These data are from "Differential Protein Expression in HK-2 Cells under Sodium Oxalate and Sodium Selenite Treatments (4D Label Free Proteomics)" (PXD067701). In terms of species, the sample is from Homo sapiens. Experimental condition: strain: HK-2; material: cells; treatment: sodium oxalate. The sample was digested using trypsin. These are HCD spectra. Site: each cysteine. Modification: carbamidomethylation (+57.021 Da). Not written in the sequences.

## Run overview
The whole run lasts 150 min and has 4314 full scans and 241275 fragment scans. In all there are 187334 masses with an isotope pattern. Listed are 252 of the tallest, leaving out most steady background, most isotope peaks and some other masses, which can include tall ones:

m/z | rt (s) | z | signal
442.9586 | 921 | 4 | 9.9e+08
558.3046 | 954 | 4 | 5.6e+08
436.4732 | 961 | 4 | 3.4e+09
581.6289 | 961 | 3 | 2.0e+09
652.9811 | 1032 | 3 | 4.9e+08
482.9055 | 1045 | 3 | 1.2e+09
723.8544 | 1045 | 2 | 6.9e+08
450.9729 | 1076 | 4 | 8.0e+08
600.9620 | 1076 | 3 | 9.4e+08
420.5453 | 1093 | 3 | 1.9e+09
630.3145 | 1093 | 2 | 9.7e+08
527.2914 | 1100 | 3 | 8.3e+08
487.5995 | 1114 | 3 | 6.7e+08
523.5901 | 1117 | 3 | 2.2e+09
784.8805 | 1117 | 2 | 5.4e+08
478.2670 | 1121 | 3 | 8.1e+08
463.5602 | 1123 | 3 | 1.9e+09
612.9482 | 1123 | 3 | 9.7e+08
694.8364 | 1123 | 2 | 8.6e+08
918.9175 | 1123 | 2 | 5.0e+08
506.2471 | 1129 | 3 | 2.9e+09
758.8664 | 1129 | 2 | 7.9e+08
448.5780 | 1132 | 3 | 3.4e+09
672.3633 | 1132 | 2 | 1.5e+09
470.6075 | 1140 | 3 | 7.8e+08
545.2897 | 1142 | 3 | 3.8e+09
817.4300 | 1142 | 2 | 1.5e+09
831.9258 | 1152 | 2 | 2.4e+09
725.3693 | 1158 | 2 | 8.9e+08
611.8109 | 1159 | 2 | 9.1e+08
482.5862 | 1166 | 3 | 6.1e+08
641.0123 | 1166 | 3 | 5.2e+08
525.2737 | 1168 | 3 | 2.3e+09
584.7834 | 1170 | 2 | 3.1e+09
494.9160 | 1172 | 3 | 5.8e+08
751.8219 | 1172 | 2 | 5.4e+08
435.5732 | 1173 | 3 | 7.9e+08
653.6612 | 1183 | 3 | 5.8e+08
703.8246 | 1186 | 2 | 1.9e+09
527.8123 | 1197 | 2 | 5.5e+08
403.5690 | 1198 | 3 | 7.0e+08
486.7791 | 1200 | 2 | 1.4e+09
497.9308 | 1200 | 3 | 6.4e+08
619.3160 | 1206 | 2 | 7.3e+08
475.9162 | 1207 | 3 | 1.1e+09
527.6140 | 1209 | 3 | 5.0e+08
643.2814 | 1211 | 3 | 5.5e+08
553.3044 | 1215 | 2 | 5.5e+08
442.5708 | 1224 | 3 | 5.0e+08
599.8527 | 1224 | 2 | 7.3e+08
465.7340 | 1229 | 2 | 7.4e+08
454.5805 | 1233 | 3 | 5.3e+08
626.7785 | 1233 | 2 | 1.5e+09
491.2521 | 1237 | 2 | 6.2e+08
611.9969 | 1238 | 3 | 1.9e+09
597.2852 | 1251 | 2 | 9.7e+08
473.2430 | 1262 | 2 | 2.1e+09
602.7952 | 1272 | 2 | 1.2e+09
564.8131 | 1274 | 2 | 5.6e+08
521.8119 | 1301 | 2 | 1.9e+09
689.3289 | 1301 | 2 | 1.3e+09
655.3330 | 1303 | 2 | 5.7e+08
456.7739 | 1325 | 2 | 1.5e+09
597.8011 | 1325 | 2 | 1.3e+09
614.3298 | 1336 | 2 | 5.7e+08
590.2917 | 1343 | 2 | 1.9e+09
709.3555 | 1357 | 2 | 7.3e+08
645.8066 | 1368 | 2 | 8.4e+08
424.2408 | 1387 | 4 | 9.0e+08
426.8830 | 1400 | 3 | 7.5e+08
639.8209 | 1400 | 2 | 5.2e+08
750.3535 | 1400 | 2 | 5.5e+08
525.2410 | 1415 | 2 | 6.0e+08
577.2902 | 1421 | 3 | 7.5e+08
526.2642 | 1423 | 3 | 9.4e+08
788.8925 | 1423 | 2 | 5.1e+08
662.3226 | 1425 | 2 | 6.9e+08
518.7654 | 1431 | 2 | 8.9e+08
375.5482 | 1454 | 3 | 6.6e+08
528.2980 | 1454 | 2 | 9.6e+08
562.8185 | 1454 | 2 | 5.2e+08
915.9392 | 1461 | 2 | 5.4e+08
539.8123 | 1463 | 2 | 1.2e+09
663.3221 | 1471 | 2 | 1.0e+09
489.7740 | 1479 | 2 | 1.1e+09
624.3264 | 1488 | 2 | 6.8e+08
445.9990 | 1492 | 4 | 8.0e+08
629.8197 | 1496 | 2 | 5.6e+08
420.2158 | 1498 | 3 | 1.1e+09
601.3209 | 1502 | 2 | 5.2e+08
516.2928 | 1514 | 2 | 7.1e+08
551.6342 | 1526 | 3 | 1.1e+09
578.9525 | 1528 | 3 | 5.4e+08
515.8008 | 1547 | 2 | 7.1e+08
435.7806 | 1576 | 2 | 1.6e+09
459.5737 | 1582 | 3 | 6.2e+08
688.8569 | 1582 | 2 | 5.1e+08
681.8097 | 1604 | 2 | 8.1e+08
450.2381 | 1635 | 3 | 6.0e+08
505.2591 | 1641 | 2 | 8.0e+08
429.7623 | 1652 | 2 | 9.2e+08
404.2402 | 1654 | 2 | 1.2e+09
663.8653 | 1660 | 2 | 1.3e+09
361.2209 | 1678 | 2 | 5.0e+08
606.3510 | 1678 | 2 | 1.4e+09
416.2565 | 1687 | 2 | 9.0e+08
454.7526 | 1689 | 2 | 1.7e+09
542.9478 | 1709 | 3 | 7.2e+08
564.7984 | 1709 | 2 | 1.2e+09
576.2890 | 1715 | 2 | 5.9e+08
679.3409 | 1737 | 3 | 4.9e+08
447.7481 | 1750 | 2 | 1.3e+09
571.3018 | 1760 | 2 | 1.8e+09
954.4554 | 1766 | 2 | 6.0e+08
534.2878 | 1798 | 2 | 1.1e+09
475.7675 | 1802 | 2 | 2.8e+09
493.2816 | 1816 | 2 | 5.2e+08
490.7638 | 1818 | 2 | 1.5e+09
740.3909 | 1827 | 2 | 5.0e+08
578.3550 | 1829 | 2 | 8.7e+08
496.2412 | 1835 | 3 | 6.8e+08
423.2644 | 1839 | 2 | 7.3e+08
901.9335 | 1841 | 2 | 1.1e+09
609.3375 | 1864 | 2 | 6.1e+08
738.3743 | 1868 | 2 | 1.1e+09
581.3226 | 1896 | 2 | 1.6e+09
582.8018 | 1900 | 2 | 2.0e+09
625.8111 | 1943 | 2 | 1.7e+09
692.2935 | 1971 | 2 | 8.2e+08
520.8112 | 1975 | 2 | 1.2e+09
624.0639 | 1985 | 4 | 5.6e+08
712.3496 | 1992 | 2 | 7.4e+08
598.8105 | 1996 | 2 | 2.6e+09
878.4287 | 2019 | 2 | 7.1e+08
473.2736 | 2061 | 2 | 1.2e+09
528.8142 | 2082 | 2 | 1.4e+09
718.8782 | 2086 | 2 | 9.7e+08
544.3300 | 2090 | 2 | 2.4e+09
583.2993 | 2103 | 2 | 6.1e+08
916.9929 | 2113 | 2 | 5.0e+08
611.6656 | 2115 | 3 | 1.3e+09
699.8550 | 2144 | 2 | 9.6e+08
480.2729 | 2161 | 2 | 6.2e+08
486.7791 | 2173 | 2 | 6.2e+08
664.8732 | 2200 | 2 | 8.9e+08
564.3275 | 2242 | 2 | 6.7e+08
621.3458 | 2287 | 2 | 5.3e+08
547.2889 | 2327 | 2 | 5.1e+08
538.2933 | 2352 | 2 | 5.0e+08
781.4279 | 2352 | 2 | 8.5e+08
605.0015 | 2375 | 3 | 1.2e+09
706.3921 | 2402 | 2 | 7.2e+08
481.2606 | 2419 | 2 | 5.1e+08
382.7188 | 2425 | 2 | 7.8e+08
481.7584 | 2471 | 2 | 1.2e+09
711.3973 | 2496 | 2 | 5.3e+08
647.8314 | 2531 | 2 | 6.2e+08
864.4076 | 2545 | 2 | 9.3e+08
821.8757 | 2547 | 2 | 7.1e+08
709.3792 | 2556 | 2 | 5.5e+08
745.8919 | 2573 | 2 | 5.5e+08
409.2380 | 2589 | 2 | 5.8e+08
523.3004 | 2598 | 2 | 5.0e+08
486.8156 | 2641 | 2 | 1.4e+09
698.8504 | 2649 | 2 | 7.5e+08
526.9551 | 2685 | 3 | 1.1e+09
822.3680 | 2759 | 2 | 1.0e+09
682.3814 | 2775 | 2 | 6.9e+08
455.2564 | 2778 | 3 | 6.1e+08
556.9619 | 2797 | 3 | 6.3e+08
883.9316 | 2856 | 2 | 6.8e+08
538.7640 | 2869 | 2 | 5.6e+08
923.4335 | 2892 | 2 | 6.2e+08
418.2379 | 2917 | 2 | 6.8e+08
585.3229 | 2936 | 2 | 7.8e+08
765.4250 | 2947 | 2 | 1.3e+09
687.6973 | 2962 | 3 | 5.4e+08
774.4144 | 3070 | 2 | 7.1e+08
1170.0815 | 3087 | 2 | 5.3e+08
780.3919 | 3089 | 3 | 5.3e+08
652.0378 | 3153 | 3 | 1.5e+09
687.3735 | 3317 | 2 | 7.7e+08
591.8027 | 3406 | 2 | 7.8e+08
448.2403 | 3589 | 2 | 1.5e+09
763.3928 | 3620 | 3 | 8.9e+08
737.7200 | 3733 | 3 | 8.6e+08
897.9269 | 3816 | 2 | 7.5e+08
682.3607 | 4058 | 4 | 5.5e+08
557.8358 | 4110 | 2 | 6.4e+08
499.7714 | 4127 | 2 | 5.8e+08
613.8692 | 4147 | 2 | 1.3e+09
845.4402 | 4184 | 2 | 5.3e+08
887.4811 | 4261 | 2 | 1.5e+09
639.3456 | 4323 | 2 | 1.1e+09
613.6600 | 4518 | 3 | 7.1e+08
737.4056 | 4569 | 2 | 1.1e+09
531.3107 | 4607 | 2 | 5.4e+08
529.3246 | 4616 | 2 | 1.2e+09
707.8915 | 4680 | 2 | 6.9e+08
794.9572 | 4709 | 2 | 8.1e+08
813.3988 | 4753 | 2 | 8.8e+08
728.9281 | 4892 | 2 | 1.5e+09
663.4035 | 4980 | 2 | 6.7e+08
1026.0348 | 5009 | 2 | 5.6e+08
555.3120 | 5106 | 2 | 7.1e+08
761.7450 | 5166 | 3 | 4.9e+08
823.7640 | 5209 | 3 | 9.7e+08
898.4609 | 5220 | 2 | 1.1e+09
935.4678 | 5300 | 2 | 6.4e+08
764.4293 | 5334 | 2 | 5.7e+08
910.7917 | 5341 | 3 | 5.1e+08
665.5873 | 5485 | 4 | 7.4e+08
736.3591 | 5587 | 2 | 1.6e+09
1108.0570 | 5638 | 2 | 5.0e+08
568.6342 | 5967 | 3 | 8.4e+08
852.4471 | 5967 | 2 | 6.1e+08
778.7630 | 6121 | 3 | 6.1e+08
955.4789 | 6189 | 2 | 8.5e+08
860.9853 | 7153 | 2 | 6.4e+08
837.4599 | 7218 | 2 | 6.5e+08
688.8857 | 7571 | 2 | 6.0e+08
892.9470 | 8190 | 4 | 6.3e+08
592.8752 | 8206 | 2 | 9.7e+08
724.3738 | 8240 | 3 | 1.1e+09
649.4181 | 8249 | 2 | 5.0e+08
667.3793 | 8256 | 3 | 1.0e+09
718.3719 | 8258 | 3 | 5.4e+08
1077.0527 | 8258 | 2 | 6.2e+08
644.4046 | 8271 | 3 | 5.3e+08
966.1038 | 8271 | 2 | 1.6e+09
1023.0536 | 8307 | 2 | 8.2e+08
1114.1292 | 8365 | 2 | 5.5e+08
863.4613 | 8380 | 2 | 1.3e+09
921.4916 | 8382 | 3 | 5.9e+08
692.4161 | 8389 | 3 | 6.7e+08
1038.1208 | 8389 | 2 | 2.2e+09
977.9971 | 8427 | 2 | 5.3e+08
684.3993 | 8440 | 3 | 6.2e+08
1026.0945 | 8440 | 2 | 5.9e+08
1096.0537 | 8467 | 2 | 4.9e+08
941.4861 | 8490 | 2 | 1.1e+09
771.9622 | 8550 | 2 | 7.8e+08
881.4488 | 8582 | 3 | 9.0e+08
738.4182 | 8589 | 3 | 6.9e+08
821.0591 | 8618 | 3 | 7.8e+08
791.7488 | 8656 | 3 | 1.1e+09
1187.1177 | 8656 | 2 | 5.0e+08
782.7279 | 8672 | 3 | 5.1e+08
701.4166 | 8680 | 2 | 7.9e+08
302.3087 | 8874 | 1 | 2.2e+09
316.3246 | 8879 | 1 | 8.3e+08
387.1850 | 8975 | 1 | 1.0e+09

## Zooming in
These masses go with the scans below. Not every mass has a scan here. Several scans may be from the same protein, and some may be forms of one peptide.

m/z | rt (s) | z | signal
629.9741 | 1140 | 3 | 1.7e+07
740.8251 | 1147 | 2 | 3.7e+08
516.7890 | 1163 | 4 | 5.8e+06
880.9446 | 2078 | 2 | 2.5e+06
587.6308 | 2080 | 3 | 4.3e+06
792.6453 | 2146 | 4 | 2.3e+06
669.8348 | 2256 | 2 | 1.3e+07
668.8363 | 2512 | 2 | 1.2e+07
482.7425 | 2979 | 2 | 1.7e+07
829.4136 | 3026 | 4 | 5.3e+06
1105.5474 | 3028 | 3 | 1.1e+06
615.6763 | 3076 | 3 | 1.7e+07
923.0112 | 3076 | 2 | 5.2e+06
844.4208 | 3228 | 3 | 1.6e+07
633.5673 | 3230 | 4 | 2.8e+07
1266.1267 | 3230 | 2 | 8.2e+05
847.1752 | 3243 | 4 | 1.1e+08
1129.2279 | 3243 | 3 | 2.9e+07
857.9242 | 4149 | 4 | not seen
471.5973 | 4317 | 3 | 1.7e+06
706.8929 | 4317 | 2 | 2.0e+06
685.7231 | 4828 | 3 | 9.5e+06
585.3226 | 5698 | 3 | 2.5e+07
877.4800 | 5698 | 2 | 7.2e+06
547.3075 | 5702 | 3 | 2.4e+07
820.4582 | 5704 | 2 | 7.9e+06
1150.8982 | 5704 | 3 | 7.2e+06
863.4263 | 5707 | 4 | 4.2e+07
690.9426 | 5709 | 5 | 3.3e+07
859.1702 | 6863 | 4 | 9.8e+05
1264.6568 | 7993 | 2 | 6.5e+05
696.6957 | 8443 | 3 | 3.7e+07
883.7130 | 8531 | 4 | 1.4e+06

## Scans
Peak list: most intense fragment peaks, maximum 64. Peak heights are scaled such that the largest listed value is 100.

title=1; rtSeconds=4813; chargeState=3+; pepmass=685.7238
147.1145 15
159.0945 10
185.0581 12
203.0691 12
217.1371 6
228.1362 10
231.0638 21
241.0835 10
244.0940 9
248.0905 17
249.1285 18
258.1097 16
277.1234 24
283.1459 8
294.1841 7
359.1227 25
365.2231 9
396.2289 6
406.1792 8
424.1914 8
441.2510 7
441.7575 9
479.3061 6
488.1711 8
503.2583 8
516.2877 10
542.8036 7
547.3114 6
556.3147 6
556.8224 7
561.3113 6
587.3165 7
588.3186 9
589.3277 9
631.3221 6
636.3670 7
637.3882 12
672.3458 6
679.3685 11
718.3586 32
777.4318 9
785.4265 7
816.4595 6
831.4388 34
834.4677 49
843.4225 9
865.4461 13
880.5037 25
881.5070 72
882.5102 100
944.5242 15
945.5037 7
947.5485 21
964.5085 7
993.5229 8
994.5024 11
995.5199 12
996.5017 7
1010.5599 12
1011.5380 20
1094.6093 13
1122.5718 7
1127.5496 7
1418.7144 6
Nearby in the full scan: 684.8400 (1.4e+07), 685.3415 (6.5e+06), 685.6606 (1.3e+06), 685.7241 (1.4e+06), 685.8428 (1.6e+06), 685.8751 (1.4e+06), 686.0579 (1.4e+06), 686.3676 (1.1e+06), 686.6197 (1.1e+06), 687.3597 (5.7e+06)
Assigned peaks: {"147.1145": "y1 +K", "503.2583": "y5", "631.3221": "y6 +Q", "718.3586": "y7 +S", "831.4388": "y8 +L", "944.5242": "y9 +L", "1418.7144": "y13", "396.2289": "b4", "1010.5599": "b9", "556.3147": "b10++ +T", "1094.6093": "b10-NH3", "547.3114": "b10-H2O++"}
Proposed peptides:
1) LPGQLKPFETLLSQNQGGK, probability 99%

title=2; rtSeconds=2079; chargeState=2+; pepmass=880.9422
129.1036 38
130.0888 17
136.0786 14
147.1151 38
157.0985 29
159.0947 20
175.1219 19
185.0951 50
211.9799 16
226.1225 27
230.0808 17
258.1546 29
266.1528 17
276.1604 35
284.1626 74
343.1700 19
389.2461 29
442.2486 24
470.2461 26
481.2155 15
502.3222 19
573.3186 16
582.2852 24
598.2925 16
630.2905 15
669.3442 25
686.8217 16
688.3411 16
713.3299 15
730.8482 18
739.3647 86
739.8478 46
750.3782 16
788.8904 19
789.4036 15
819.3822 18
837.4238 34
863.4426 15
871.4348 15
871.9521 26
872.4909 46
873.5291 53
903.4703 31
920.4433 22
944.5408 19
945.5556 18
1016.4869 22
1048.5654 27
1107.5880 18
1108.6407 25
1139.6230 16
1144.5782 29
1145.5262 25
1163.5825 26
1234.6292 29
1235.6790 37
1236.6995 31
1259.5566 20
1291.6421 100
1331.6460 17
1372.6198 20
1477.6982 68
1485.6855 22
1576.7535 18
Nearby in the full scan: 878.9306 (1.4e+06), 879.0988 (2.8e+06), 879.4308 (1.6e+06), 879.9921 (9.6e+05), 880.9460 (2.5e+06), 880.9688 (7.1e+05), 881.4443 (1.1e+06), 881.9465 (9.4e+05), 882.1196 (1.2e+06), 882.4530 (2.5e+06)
Assigned peaks: {"147.1151": "y1 +K", "276.1604": "y2 +E", "389.2461": "y3 +L", "502.3222": "y4 +L", "920.4433": "y7 +CEE", "1163.5825": "y9 +DK", "582.2852": "y9++", "1234.6292": "y10 +A", "1291.6421": "y11 +G", "1477.6982": "y12 +W", "739.3647": "y12++", "1576.7535": "y13 +V", "788.8904": "y13++", "837.4238": "y14++ +P", "185.0951": "b2 +SP", "284.1626": "b3 +V", "470.2461": "b4 +W", "598.2925": "b6 +GA", "713.3299": "b7 +D", "1259.5566": "b11", "1372.6198": "b12 +L", "686.8217": "b12++", "1485.6855": "b13 +L", "129.1036": "y1-H2O", "130.0888": "y1-NH3", "730.8482": "y12-NH3++", "266.1528": "b3-H2O", "157.0985": "a2", "442.2486": "a4", "159.0947": "imm. W"}
Proposed peptides:
1) SPVWGADKCEELLEK, probability 99%

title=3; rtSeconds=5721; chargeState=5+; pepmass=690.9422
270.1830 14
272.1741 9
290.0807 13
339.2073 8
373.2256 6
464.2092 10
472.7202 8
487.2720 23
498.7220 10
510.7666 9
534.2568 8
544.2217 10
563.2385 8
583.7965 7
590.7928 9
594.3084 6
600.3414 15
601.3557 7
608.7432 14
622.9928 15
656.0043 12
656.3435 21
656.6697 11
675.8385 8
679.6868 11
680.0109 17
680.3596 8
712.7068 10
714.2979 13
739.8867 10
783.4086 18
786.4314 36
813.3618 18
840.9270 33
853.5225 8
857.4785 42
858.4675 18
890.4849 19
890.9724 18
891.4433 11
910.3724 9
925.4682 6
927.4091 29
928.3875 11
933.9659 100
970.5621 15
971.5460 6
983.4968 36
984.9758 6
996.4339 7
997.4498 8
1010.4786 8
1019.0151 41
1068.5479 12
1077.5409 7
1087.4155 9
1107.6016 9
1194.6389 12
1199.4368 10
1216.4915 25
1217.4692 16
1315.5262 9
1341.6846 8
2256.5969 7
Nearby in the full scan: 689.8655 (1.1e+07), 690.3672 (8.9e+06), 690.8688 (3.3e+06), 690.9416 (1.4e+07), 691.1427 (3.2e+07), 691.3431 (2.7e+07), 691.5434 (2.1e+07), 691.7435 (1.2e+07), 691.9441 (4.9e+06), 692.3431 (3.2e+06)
Assigned peaks: {"272.1741": "y2 +PR", "373.2256": "y3 +T", "487.2720": "y4 +N", "600.3414": "y5 +I", "786.4314": "y6 +W", "857.4785": "y7 +A", "970.5621": "y8 +L", "1107.6016": "y9 +H", "1194.6389": "y10 +S", "1341.6846": "y11 +F", "739.8867": "y12++ +H", "783.4086": "y13++ +S", "840.9270": "y14++ +D", "933.9659": "y16++ +SV", "622.9928": "y16+++", "983.4968": "y17++ +V", "656.0043": "y17+++", "1019.0151": "y18++ +A", "679.6868": "y18+++", "1068.5479": "y19++ +V", "712.7068": "y19+++", "714.2979": "b6", "813.3618": "b7 +V", "927.4091": "b8 +N", "464.2092": "b8++", "1087.4155": "b9 +C", "544.2217": "b9++", "1216.4915": "b10 +E", "608.7432": "b10++", "1315.5262": "b11 +V", "925.4682": "y16-NH3++", "910.3724": "b8-NH3", "1199.4368": "b10-NH3", "270.1830": "internal-VVA", "290.0807": "internal-CE", "656.3435": "y17+++ 13C"}
Proposed peptides:
1) ANEFHDVNCEVVAVSVDSHFSHLAWINTPR, probability 99%

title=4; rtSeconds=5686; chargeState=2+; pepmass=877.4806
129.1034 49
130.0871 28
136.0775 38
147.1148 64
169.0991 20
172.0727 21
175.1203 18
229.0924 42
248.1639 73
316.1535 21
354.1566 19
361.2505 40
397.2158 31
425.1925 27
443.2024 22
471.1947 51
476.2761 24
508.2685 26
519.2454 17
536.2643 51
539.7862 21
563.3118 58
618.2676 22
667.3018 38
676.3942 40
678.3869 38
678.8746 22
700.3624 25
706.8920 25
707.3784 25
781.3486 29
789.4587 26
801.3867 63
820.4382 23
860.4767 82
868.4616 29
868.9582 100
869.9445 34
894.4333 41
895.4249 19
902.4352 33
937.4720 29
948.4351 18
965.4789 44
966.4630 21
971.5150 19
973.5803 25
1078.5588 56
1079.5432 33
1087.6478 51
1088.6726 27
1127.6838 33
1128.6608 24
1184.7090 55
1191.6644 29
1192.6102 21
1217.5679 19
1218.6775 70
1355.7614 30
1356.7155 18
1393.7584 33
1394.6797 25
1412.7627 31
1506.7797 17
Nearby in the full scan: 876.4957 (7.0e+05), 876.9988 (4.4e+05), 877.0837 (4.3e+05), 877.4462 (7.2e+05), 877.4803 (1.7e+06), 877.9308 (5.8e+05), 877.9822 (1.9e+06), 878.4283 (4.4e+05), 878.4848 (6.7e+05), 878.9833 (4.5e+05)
Assigned peaks: {"147.1148": "y1 +K", "248.1639": "y2 +T", "361.2505": "y3 +L", "476.2761": "y4 +D", "563.3118": "y5 +S", "676.3942": "y6 +L", "789.4587": "y7 +L", "973.5803": "y9 +IA", "1087.6478": "y10 +N", "1218.6775": "y11 +M", "1355.7614": "y12 +H", "678.3869": "y12++", "1412.7627": "y13 +G", "706.8920": "y13++", "820.4382": "y16++ +GGL", "172.0727": "b2 +NG", "229.0924": "b3 +G", "536.2643": "b6 +LGH", "667.3018": "b7 +M", "781.3486": "b8 +N", "894.4333": "b9 +I", "965.4789": "b10 +A", "1078.5588": "b11 +L", "539.7862": "b11++", "1191.6644": "b12 +L", "1506.7797": "b15 +SDL", "129.1034": "y1-H2O", "130.0871": "y1-NH3", "519.2454": "b6-NH3", "948.4351": "b10-NH3", "508.2685": "a6", "937.4720": "a10", "868.4616": "precursor-H2O++", "868.9582": "precursor-NH3++", "316.1535": "internal-LSD"}
Proposed peptides:
1) NGGLGHMNIALLSDLTK, probability 99%

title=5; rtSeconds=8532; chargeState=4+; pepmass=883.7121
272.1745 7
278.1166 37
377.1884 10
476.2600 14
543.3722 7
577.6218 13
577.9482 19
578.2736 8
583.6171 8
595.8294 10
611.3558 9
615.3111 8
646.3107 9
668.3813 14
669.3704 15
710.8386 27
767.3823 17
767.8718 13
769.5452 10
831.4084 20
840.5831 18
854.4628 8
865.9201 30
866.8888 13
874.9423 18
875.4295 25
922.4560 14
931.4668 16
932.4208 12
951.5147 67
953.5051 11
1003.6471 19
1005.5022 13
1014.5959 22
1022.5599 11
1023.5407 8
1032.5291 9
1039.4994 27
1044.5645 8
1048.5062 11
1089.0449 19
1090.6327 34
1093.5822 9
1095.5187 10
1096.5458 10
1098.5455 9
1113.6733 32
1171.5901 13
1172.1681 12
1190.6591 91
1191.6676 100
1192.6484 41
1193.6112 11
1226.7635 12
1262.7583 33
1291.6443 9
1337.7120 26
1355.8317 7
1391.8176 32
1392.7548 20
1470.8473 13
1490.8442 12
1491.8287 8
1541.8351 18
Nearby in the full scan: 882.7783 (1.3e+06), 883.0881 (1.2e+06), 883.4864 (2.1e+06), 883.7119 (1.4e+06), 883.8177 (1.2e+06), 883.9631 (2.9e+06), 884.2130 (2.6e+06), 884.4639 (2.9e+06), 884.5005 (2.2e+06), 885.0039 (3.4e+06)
Assigned peaks: {"272.1745": "y2 +PR", "611.3558": "y5 +PEL", "668.3813": "y6 +G", "854.4628": "y7 +W", "951.5147": "y8 +P", "476.2600": "y8++", "1022.5599": "y9 +A", "1093.5822": "y10 +A", "1190.6591": "y11 +P", "595.8294": "y11++", "1337.7120": "y12 +F", "669.3704": "y12++", "646.3107": "b12++", "710.8386": "b13++ +E", "767.3823": "b14++ +L", "831.4084": "b15++ +Q", "583.6171": "b16+++ +S", "931.4668": "b17++ +L", "1048.5062": "b19++ +FS", "1171.5901": "b21++ +VF", "865.9201": "b16-H2O++", "922.4560": "b17-H2O++", "1039.4994": "b19-H2O++", "1089.0449": "b20-H2O++", "1191.6676": "y11 13C"}
Proposed peptides:
1) HDQDRDGALSPVELQSLFSVFPAAPWGPELPR, probability 99%

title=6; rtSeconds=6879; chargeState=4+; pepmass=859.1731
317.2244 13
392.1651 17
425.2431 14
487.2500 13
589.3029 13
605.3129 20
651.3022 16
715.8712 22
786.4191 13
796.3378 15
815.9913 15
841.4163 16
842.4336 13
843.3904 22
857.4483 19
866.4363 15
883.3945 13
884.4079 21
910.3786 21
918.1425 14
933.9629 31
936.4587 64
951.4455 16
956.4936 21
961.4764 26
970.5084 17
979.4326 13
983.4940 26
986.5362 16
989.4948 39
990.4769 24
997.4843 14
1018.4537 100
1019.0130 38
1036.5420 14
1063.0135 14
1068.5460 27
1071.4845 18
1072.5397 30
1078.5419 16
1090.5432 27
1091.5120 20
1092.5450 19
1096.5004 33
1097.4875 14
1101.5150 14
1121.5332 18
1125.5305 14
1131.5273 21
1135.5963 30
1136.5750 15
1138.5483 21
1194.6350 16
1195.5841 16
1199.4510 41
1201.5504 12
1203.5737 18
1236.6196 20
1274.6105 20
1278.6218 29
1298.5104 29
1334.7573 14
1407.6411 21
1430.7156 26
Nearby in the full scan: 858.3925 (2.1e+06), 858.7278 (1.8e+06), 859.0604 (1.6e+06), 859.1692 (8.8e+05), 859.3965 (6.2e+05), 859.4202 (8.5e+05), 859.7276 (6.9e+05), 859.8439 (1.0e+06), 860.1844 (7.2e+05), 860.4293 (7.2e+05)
Assigned peaks: {"786.4191": "y6", "857.4483": "y7 +A", "1194.6350": "y10 +SHL", "933.9629": "y16++", "983.4940": "y17++ +V", "1019.0130": "y18++ +A", "1068.5460": "y19++ +V", "951.4455": "y25+++", "1121.5332": "y29+++", "796.3378": "b7", "910.3786": "b8 +N", "1199.4510": "b10 +CE", "1298.5104": "b11 +V", "883.3945": "b24+++", "589.3029": "y10-NH3++"}
Proposed peptides:
1) AN(-nh3)EFHDVNCEVVAVSVDSHFSHLAWINTPR, probability 20%
2) ANEFHDVN(-nh3)CEVVAVSVDSHFSHLAWINTPR, probability 15%
3) other, probability 65%
The fragments leave the site open.

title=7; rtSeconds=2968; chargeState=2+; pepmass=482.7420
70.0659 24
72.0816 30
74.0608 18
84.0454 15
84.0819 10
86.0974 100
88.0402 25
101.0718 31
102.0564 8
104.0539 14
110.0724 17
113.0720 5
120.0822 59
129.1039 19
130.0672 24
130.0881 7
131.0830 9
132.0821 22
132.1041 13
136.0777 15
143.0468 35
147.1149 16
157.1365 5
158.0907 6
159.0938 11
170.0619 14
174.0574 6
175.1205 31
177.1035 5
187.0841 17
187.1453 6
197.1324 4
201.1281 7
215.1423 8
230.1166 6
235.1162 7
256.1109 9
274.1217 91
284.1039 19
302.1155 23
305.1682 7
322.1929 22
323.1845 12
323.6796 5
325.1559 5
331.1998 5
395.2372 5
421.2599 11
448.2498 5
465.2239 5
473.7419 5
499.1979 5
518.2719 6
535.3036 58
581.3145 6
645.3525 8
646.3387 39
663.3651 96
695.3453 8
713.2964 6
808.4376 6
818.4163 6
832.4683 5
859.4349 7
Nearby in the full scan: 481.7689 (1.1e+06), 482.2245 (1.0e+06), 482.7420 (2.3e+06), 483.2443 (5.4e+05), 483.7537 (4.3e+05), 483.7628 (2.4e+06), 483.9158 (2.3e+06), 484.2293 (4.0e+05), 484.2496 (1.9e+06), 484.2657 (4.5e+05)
Assigned peaks: {"175.1205": "y1 +R", "322.1929": "y2 +F", "421.2599": "y3 +V", "535.3036": "y4 +N", "663.3651": "y5 +Q", "302.1155": "b2 +DW", "518.2719": "y4-NH3", "646.3387": "y5-NH3", "284.1039": "b2-H2O", "88.0402": "a1", "274.1217": "a2", "72.0816": "imm. V", "84.0454": "imm. Q-NH3", "101.0718": "imm. Q", "120.0822": "imm. F", "159.0938": "imm. W"}
Proposed peptides:
1) DWQNVFR, probability 99%

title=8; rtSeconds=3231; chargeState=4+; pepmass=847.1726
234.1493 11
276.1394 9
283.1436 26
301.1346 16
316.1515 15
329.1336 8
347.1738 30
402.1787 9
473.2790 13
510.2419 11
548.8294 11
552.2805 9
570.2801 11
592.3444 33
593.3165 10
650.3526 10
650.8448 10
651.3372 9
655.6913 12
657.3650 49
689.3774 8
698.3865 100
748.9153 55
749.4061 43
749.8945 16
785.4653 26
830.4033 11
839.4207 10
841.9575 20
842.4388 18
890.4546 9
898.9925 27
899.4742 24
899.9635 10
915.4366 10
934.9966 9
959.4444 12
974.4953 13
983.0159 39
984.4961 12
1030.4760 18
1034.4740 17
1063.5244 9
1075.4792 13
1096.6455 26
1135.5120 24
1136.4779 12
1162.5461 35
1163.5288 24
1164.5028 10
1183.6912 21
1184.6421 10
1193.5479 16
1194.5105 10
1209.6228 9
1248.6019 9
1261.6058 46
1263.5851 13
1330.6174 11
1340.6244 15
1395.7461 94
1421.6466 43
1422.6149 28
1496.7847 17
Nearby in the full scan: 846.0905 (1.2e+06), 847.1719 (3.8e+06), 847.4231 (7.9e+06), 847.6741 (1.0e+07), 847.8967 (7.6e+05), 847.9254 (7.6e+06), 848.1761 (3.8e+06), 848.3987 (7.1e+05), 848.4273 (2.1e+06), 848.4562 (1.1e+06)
Assigned peaks: {"234.1493": "y2 +SK", "473.2790": "y5 +PAA", "657.3650": "y7 +PS", "785.4653": "y8 +K", "1096.6455": "y11 +PTI", "548.8294": "y11++", "1183.6912": "y12 +S", "592.3444": "y12++", "1395.7461": "y14 +PD", "698.3865": "y14++", "1496.7847": "y15 +T", "748.9153": "y15++", "841.9575": "y16++ +W", "898.9925": "y17++ +N", "983.0159": "y19++ +PA", "655.6913": "y19+++", "347.1738": "b3 +AFQ", "510.2419": "b4 +Y", "839.4207": "b7 +VET", "1162.5461": "b10 +HGE", "1261.6058": "b11 +V", "1421.6466": "b12 +C", "689.3774": "y14-H2O++", "890.4546": "y17-NH3++", "974.4953": "y19-NH3++", "959.4444": "b8-NH3", "1136.4779": "b20-H2O++", "276.1394": "internal-FQ", "283.1436": "internal-PAN", "301.1346": "internal-NW", "329.1336": "internal-CPA"}
Proposed peptides:
1) AFQYVETHGEVCPANWTPDSPTIKPSPAASK, probability 90%

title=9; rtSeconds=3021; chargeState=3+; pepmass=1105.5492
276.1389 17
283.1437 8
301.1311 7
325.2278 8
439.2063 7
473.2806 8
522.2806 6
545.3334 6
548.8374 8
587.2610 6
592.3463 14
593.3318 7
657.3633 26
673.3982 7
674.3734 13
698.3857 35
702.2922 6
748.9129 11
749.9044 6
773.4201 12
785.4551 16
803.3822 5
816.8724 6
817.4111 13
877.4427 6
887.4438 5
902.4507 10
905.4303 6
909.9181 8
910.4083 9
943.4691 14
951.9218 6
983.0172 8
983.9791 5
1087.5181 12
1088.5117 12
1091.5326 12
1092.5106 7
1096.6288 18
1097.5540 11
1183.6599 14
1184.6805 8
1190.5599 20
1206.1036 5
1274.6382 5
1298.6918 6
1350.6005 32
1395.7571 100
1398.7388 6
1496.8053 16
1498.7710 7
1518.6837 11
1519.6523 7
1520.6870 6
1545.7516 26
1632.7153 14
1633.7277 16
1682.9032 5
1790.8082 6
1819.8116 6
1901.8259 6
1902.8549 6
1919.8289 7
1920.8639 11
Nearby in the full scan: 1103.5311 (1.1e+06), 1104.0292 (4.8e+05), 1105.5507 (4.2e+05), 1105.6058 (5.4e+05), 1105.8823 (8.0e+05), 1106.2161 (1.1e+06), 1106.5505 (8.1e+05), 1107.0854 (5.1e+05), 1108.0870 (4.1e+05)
Relative to scan 8, this peptide measures about 71.04 Da lighter. Shared peaks include that scan's y11, y11++, y12++, y14, y14++, y15, y15++ and y19++. Shifted by that mass: scan 8's b3 to 276.1389 (b2 here), b4 to 439.2063 (b3 here), b11 to 1190.5599 (b10 here), b12 to 1350.6005 (b11 here).
Assigned peaks: {"473.2806": "y5", "657.3633": "y7 +PS", "785.4551": "y8 +K", "1096.6288": "y11 +PTI", "548.8374": "y11++", "1183.6599": "y12 +S", "592.3463": "y12++", "1298.6918": "y13 +D", "1395.7571": "y14 +P", "698.3857": "y14++", "1496.8053": "y15 +T", "748.9129": "y15++", "1682.9032": "y16 +W", "983.0172": "y19++ +PAN", "276.1389": "b2 +FQ", "439.2063": "b3 +Y", "905.4303": "b7", "1190.5599": "b10 +GEV", "1350.6005": "b11 +C", "1518.6837": "b13 +PA", "1632.7153": "b14 +N", "816.8724": "b14++", "909.9181": "b15++ +W", "1919.8289": "b16 +T", "587.2610": "b10-NH3++", "1901.8259": "b16-H2O", "1902.8549": "b16-NH3", "951.9218": "b16-NH3++", "283.1437": "internal-PAN", "301.1311": "internal-NW", "1633.7277": "b14 13C"}
Proposed peptides:
1) FQYVETHGEVCPANWTPDSPTIKPSPAASK, probability 99%

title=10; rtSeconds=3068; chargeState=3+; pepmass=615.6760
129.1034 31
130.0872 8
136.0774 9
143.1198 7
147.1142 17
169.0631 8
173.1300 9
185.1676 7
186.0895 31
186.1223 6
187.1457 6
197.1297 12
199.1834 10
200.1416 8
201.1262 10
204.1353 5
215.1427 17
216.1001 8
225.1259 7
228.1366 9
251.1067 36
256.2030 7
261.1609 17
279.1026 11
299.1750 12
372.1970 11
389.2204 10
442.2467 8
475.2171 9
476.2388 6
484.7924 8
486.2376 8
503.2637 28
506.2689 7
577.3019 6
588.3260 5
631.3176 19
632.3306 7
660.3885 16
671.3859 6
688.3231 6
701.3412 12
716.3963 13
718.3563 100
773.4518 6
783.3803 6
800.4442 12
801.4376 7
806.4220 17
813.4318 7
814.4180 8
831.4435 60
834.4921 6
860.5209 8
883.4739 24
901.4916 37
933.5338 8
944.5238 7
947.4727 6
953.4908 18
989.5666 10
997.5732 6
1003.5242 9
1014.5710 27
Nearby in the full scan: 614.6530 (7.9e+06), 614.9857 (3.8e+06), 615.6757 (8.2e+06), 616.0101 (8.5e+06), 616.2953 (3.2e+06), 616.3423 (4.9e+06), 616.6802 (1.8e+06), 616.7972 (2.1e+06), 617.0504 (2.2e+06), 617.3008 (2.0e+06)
Relative to scan 1, the neutral mass is about 210.14 Da lighter. Recurring here: scan 1's y1, y5, y6, y7, y8 and y9. Moved by the same mass: that scan's b4 to 186.0895 (b2 here).
Assigned peaks: {"147.1142": "y1 +K", "204.1353": "y2 +G", "261.1609": "y3 +G", "389.2204": "y4 +Q", "503.2637": "y5 +N", "631.3176": "y6 +Q", "718.3563": "y7 +S", "831.4435": "y8 +L", "944.5238": "y9 +L", "186.0895": "b2 +GQ", "299.1750": "b3 +L", "671.3859": "b6 +KPF", "800.4442": "b7 +E", "901.4916": "b8 +T", "1014.5710": "b9 +L", "129.1034": "y1-H2O", "130.0872": "y1-NH3", "372.1970": "y4-NH3", "486.2376": "y5-NH3", "701.3412": "y7-NH3", "813.4318": "y8-H2O", "814.4180": "y8-NH3", "169.0631": "b2-NH3", "883.4739": "b8-H2O", "442.2467": "b8-H2O++", "173.1300": "internal-LS-CO", "187.1457": "internal-TL-CO", "197.1297": "internal-TL-H2O", "201.1262": "internal-LS", "215.1427": "internal-TL", "216.1001": "internal-SQ"}
Proposed peptides:
1) GQLKPFETLLSQNQGGK, probability 99%

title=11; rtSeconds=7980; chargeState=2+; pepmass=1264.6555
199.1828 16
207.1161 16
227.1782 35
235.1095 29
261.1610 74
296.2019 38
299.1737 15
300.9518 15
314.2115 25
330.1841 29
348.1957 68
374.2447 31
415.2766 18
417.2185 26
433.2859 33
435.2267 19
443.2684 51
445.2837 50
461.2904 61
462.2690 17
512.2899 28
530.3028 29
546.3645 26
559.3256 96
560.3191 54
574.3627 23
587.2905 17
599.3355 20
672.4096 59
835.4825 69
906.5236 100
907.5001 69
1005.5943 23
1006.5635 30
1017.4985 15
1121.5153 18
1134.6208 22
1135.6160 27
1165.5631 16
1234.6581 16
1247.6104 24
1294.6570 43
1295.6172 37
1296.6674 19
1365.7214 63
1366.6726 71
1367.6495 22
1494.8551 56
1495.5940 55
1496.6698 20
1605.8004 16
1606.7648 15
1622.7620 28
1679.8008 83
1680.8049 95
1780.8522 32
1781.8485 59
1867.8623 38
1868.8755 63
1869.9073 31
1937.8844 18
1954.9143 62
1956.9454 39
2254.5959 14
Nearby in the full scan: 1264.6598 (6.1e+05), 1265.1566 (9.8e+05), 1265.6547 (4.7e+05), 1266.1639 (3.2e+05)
Assigned peaks: no ion series assigned
Proposed peptides: no peptide assigned

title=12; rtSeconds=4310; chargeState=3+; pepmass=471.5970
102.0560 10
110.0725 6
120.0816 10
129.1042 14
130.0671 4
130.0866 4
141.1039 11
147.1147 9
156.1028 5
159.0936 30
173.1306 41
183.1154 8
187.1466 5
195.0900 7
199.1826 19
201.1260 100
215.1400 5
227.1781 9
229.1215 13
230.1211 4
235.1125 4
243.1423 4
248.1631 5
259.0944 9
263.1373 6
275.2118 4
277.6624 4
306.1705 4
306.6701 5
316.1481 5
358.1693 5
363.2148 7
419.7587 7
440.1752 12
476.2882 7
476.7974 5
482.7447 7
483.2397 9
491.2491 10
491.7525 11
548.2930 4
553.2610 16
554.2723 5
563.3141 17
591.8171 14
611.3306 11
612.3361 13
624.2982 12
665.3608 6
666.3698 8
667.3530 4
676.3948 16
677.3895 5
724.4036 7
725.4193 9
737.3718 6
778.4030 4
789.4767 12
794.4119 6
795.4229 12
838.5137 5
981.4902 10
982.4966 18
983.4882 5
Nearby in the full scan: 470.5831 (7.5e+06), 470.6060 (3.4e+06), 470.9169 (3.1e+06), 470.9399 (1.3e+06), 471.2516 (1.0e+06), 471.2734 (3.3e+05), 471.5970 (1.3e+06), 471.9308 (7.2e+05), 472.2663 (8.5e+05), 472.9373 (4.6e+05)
Compared with scan 4, this peptide measures about 341.18 Da lighter. Recurring here: that scan's y1, y2, y5, y6 and y7. Shifted by that mass: that scan's b6 to 195.0900 (b2 here), b8 to 440.1752 (b4 here), b9 to 553.2610 (b5 here), b10 to 624.2982 (b6 here).
Assigned peaks: {"147.1147": "y1 +K", "248.1631": "y2 +T", "563.3141": "y5 +SDL", "676.3948": "y6 +L", "789.4767": "y7 +L", "195.0900": "b2 +GH", "440.1752": "b4 +MN", "553.2610": "b5 +I", "624.2982": "b6 +A", "129.1042": "y1-H2O", "130.0866": "y1-NH3", "110.0725": "imm. H"}
Proposed peptides:
1) GHMNIALLSDLTK, probability 99%

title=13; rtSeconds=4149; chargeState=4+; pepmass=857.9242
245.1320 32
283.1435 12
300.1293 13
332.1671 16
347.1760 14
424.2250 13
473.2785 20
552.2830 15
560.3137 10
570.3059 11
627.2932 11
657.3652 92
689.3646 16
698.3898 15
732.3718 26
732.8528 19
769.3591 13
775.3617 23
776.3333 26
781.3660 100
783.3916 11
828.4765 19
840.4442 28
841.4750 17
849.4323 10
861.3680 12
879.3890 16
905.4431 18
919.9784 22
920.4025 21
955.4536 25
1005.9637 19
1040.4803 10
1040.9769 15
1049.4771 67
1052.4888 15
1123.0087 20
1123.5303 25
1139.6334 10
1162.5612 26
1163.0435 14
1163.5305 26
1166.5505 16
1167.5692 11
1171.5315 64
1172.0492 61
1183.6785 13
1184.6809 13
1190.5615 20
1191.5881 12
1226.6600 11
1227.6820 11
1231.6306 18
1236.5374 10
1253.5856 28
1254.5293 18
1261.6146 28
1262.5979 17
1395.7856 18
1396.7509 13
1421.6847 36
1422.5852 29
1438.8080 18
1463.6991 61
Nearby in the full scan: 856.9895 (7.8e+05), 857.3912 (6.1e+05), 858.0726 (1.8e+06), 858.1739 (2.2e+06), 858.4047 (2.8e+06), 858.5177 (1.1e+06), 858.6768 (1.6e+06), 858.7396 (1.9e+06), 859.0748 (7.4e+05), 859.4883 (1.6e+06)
Assigned peaks: no ion series assigned
Proposed peptides: not identified

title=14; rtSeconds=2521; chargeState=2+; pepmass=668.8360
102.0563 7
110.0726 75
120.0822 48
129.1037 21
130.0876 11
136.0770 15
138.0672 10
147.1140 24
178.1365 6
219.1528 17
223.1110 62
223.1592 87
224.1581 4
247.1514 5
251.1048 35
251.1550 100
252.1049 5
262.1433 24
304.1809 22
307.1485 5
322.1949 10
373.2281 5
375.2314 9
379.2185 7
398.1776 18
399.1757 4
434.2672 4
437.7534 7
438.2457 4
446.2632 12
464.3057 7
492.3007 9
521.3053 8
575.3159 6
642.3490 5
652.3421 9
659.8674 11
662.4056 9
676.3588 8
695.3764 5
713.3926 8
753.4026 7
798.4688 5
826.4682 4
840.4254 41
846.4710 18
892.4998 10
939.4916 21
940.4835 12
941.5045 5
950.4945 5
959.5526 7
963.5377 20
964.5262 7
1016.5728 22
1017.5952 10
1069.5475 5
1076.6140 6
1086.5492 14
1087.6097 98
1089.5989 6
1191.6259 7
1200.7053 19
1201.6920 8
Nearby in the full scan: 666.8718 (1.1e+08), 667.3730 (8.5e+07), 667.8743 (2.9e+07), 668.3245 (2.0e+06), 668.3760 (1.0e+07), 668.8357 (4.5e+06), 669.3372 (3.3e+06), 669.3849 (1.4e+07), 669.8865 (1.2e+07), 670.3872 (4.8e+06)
Assigned peaks: {"147.1140": "y1 +K", "434.2672": "y4 +SSI", "521.3053": "y5 +S", "652.3421": "y6 +M", "753.4026": "y7 +T", "840.4254": "y8 +S", "939.4916": "y9 +V", "1086.5492": "y10 +F", "251.1048": "b2 +SY", "398.1776": "b3 +F", "129.1037": "y1-H2O", "130.0876": "y1-NH3", "1069.5475": "y10-NH3", "223.1110": "a2", "120.0822": "imm. F", "136.0770": "imm. Y"}
Proposed peptides:
1) SYFVSTMSSSIK, probability 99%

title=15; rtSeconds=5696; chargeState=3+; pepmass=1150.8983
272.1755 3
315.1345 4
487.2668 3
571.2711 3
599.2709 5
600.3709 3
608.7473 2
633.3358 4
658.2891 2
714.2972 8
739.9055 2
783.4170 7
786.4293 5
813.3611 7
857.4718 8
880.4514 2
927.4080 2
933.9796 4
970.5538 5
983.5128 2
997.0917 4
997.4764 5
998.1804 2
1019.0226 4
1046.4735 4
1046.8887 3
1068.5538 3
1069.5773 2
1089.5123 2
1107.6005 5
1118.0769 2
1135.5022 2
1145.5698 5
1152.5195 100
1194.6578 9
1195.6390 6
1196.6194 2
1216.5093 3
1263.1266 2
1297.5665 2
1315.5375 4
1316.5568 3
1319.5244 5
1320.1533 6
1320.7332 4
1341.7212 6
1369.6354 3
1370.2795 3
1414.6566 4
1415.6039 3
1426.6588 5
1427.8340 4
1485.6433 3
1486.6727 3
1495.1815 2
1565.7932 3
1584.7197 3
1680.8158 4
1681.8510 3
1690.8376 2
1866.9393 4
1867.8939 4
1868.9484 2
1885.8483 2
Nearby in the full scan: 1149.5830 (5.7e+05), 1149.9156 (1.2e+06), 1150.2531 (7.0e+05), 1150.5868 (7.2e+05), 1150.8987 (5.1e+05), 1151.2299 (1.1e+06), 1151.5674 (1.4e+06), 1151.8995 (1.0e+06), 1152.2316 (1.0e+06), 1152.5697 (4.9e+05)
The same neutral mass as scan 3, at another charge and at about the same time. Recurring here: that scan's y8, y9, y10, y13++, y16++, y17++, y18++ and y19++.
Assigned peaks: {"272.1755": "y2 +PR", "487.2668": "y4 +NT", "786.4293": "y6 +WI", "857.4718": "y7 +A", "970.5538": "y8 +L", "1107.6005": "y9 +H", "1194.6578": "y10 +S", "1341.7212": "y11 +F", "739.9055": "y12++ +H", "1565.7932": "y13 +S", "783.4170": "y13++", "1680.8158": "y14 +D", "1866.9393": "y16 +SV", "933.9796": "y16++", "983.5128": "y17++ +V", "1019.0226": "y18++ +A", "1068.5538": "y19++ +V", "1118.0769": "y20++ +V", "315.1345": "b3 +ANE", "599.2709": "b5 +FH", "714.2972": "b6 +D", "813.3611": "b7 +V", "927.4080": "b8 +N", "608.7473": "b10++ +CE", "1315.5375": "b11 +V", "658.2891": "b11++", "1485.6433": "b13 +VA", "1584.7197": "b14 +V", "1885.8483": "b17 +SVD", "1297.5665": "b23++", "1046.4735": "b19-H2O++", "571.2711": "a5"}
Proposed peptides:
1) ANEFHDVNCEVVAVSVDSHFSHLAWINTPR, probability 99%

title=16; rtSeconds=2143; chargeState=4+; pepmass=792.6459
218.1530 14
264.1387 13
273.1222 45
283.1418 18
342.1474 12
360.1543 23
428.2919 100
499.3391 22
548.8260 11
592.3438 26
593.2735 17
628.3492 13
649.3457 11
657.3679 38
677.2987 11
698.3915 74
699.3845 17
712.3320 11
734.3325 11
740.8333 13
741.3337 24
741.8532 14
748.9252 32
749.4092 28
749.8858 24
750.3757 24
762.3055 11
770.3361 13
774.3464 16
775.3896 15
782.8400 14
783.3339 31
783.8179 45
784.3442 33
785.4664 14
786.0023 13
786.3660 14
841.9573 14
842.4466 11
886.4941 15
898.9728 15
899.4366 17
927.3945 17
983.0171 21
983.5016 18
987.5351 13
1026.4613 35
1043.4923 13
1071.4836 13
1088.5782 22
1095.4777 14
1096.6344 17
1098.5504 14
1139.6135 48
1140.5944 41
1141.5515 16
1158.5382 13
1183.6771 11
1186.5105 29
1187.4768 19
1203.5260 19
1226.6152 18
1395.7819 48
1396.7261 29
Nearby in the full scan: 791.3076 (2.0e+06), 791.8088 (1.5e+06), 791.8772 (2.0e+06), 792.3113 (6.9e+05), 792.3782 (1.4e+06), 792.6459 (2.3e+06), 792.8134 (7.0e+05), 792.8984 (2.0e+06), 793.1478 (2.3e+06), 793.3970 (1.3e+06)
Compared with scan 9, the neutral mass is about 147.07 Da lighter. The peaks in common include that scan's y8, y11, y11++, y12, y12++, y14, y14++ and y19++. Moved by the same mass: scan 9's b10 to 1043.4923 (b9 here), b11 to 1203.5260 (b10 here).
Assigned peaks: {"657.3679": "y7", "785.4664": "y8 +K", "1096.6344": "y11 +PTI", "548.8260": "y11++", "1183.6771": "y12 +S", "592.3438": "y12++", "1395.7819": "y14 +PD", "698.3915": "y14++", "841.9573": "y16++ +WT", "898.9728": "y17++ +N", "983.0171": "y19++ +PA", "1043.4923": "b9", "1203.5260": "b10 +C", "741.3337": "b6-NH3", "927.3945": "b8-NH3", "1026.4613": "b9-NH3", "1186.5105": "b10-NH3", "677.2987": "b12-H2O++", "734.3325": "b13-H2O++", "264.1387": "a2", "283.1418": "internal-PAN"}
Proposed peptides:
1) QYVETHGEVCPANWTPDSPTIKPSPAASK, probability 90%

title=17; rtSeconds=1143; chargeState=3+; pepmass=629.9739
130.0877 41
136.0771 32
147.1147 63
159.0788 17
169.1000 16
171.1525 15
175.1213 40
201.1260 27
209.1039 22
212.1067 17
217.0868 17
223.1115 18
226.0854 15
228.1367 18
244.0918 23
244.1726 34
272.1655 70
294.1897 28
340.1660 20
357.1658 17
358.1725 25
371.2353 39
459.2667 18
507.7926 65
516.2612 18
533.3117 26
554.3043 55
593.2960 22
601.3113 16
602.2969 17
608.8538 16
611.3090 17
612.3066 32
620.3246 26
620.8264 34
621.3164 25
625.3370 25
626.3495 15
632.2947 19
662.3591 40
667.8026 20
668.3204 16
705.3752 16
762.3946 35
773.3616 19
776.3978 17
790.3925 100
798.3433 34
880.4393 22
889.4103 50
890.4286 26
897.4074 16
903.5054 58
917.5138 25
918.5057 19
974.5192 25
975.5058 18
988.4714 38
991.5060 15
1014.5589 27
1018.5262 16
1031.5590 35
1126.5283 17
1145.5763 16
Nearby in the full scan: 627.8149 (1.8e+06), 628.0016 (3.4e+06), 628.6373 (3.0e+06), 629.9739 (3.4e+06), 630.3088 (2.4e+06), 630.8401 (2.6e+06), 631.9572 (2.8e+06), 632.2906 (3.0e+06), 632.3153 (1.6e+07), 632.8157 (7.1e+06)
Assigned peaks: {"147.1147": "y1 +K", "554.3043": "y4 +PYF", "625.3370": "y5 +A", "762.3946": "y6 +H", "991.5060": "y8 +TQ", "897.4074": "b9", "632.2947": "b12++ +TQH", "667.8026": "b13++ +A", "130.0877": "y1-NH3", "620.8264": "y11-H2O++", "621.3164": "y11-NH3++", "244.0918": "b3-H2O", "136.0771": "imm. Y"}
Proposed peptides:
1) SSSCHAPAVTQHAPYFK, probability 85%
2) other, probability 15%

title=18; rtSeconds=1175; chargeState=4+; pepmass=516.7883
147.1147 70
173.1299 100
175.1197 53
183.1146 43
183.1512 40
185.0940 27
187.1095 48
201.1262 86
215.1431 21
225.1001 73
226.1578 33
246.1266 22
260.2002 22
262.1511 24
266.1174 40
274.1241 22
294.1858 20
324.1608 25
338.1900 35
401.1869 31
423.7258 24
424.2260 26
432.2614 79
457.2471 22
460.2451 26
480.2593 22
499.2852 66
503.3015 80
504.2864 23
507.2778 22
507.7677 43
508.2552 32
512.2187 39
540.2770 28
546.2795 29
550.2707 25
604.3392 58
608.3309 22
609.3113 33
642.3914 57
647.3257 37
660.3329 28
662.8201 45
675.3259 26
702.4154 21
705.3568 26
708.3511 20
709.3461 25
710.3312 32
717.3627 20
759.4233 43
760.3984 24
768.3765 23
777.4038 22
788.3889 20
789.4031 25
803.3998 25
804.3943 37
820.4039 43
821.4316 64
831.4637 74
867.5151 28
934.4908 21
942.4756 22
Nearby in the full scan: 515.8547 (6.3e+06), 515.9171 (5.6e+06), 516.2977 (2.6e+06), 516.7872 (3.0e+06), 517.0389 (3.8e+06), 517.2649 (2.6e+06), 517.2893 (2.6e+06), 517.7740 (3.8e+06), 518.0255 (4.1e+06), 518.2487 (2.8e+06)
Assigned peaks: {"147.1147": "y1 +K", "260.2002": "y2 +L", "642.3914": "y6", "480.2593": "b4", "609.3113": "b5 +E", "760.3984": "b14++", "507.2778": "b14+++", "705.3568": "b6-NH3"}
Proposed peptides:
1) KDVHEITSDTAPKPDAVLK, probability 90%

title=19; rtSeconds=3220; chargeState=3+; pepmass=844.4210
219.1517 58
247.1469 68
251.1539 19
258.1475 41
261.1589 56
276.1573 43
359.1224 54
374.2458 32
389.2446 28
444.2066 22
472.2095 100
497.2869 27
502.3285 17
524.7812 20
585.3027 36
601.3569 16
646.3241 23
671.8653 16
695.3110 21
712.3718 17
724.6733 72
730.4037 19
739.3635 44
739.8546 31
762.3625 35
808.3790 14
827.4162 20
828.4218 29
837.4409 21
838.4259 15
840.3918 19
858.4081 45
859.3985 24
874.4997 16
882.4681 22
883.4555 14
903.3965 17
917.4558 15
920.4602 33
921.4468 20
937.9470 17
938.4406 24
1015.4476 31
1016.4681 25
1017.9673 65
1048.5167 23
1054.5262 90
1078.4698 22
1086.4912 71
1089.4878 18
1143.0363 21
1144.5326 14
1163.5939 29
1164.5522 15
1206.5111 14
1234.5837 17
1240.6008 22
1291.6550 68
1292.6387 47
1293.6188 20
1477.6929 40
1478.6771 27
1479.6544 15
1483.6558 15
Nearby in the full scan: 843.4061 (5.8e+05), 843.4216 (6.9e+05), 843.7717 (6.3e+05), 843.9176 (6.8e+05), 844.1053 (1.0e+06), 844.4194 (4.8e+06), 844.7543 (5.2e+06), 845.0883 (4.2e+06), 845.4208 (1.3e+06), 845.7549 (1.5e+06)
Compared with scan 2, this peptide measures about 770.37 Da heavier. The peaks in common include that scan's y2, y3, y4, y12 and y12++. Moved by the same mass: that scan's b3 to 1054.5262 (b9 here), b4 to 1240.6008 (b10 here).
Assigned peaks: {"276.1573": "y2 +EK", "389.2446": "y3 +L", "502.3285": "y4 +L", "1048.5167": "y8", "524.7812": "y8++", "1234.5837": "y10 +AD", "646.3241": "y11++ +G", "1477.6929": "y12 +W", "739.3635": "y12++", "937.9470": "y16++", "1017.9673": "y17++ +C", "1086.4912": "y18++ +H", "724.6733": "y18+++", "1143.0363": "y19++ +I", "762.3625": "y19+++", "247.1469": "b2 +FV", "497.2869": "b4 +IH", "858.4081": "b7 +CNS", "1054.5262": "b9 +PV", "1240.6008": "b10 +W", "1483.6558": "b13 +GAD", "1015.4476": "b17++", "258.1475": "y2-H2O", "903.3965": "y7-NH3", "828.4218": "y14-H2O++", "840.3918": "b7-H2O", "219.1517": "a2", "938.4406": "y16++ 13C"}
Proposed peptides:
1) FVIHCNSPVWGADKCEELLEK, probability 99%

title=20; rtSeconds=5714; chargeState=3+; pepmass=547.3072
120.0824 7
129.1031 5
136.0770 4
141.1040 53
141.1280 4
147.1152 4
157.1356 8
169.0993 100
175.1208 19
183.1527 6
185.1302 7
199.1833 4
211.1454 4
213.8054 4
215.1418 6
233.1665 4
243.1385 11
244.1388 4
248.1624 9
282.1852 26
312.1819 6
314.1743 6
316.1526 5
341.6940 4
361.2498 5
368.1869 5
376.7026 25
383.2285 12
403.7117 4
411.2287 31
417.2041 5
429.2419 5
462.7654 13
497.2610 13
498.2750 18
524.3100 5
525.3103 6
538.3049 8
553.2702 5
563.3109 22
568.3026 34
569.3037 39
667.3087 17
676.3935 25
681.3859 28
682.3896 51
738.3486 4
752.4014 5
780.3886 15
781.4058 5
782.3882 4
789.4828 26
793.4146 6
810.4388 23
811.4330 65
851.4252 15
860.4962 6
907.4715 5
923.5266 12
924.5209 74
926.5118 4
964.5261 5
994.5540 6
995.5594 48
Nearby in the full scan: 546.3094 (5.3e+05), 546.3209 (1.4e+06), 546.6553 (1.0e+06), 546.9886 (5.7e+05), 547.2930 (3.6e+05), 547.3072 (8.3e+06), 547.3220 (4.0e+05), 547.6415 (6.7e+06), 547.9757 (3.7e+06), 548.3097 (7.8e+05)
Relative to scan 4, the neutral mass is about 114.05 Da lighter. The peaks in common include that scan's y1, y2, y3, y5 and y6. Moved by the same mass: that scan's b8 to 667.3087 (b7 here), b9 to 780.3886 (b8 here), b10 to 851.4252 (b9 here), b11 to 964.5261 (b10 here).
Assigned peaks: {"147.1152": "y1 +K", "248.1624": "y2 +T", "361.2498": "y3 +L", "563.3109": "y5 +SD", "676.3935": "y6 +L", "789.4828": "y7 +L", "553.2702": "b6", "667.3087": "b7 +N", "780.3886": "b8 +I", "851.4252": "b9 +A", "964.5261": "b10 +L", "129.1031": "y1-H2O", "417.2041": "b9-H2O++"}
Proposed peptides:
1) GGLGHMNIALLSDLTK, probability 90%

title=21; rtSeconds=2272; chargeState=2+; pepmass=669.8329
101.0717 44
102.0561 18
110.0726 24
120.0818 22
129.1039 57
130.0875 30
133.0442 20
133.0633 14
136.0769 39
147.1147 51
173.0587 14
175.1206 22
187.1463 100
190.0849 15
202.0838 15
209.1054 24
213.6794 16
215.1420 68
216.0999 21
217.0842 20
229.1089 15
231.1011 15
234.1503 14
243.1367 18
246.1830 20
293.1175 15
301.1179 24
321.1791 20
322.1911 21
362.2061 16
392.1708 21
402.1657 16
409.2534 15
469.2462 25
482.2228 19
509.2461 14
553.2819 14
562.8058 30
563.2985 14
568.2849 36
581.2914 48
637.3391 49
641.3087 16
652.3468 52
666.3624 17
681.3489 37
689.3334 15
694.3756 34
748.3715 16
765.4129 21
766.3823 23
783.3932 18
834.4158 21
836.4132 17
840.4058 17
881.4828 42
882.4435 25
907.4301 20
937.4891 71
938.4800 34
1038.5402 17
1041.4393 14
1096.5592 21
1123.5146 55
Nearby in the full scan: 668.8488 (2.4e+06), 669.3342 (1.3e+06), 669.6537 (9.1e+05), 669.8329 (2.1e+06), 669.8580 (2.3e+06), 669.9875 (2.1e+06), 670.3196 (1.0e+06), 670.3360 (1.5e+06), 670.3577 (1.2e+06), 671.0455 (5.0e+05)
Assigned peaks: {"147.1147": "y1 +K", "234.1503": "y2 +S", "321.1791": "y3 +S", "937.4891": "y8", "469.2462": "y8++", "1038.5402": "y9 +T", "173.0587": "b2 +DG", "301.1179": "b3 +Q", "402.1657": "b4 +T", "129.1039": "y1-H2O", "130.0875": "y1-NH3", "101.0717": "imm. Q", "120.0818": "imm. F", "133.0442": "imm. C(cam)"}
Proposed peptides:
1) DGQTPCLFVSSK, probability 70%
2) other, probability 30%

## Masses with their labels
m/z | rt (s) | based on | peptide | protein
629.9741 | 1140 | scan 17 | SSSCHAPAVTQHAPYFK | PRDX3
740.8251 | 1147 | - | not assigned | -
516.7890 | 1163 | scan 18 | KDVHEITSDTAPKPDAVLK | ARID4B
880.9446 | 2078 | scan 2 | SPVWGADKCEELLEK | MACROH2A1
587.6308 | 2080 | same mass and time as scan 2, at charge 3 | SPVWGADKCEELLEK | MACROH2A1
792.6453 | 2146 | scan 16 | QYVETHGEVCPANWTPDSPTIKPSPAASK | PRDX3
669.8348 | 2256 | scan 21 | DGQTPCLFVSSK (uncertain) | RHOT2, if the peptide is right
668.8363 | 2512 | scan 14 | SYFVSTMSSSIK | MACROH2A1
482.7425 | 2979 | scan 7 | DWQNVFR | PDCD6
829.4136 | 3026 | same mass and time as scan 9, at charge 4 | FQYVETHGEVCPANWTPDSPTIKPSPAASK | PRDX3
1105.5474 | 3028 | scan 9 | FQYVETHGEVCPANWTPDSPTIKPSPAASK | PRDX3
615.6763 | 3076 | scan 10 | GQLKPFETLLSQNQGGK | GSTP1
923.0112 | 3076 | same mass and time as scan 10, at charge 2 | GQLKPFETLLSQNQGGK | GSTP1
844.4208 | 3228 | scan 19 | FVIHCNSPVWGADKCEELLEK | MACROH2A1
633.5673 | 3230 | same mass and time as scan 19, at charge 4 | FVIHCNSPVWGADKCEELLEK | MACROH2A1
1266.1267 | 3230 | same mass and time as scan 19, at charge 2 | FVIHCNSPVWGADKCEELLEK | MACROH2A1
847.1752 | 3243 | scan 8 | AFQYVETHGEVCPANWTPDSPTIKPSPAASK | PRDX3
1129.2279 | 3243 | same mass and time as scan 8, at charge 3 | AFQYVETHGEVCPANWTPDSPTIKPSPAASK | PRDX3
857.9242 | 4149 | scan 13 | not assigned | -
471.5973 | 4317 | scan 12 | GHMNIALLSDLTK | PRDX3
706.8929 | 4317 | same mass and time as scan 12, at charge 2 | GHMNIALLSDLTK | PRDX3
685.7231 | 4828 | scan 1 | LPGQLKPFETLLSQNQGGK | GSTP1
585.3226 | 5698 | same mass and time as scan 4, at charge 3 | NGGLGHMNIALLSDLTK | PRDX3
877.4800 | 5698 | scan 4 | NGGLGHMNIALLSDLTK | PRDX3
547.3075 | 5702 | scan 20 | GGLGHMNIALLSDLTK | PRDX3
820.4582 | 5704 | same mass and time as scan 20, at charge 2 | GGLGHMNIALLSDLTK | PRDX3
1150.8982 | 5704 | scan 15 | ANEFHDVNCEVVAVSVDSHFSHLAWINTPR | PRDX3
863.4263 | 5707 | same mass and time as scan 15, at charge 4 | ANEFHDVNCEVVAVSVDSHFSHLAWINTPR | PRDX3
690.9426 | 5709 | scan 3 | ANEFHDVNCEVVAVSVDSHFSHLAWINTPR | PRDX3
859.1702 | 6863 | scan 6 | AN(-nh3)EFHDVNCEVVAVSVDSHFSHLAWINTPR (only a guess) | PRDX3, if the peptide is right
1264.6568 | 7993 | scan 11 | not assigned | -
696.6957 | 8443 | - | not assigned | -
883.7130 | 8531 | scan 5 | HDQDRDGALSPVELQSLFSVFPAAPWGPELPR | RHOT2

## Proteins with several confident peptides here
- Scans 1 and 10: 2 peptides of Glutathione S-transferase P (GSTP1, P09211). These scans cover residues 123-141 of its 210 residues.
- Scans 2, 14 and 19: 3 peptides of Core histone macro-H2A.1 (MACROH2A1, O75367). These scans cover residues 269-289 and 333-344 of its 369 residues.
- Scans 3, 4, 8, 9, 12, 15, 16, 17 and 20: 8 peptides of Thioredoxin-dependent peroxide reductase, mitochondrial (PRDX3, P30048). These scans cover residues 57-73, 119-148, 150-166 and 218-248 of its 256 residues. Scan 6 may belong here too.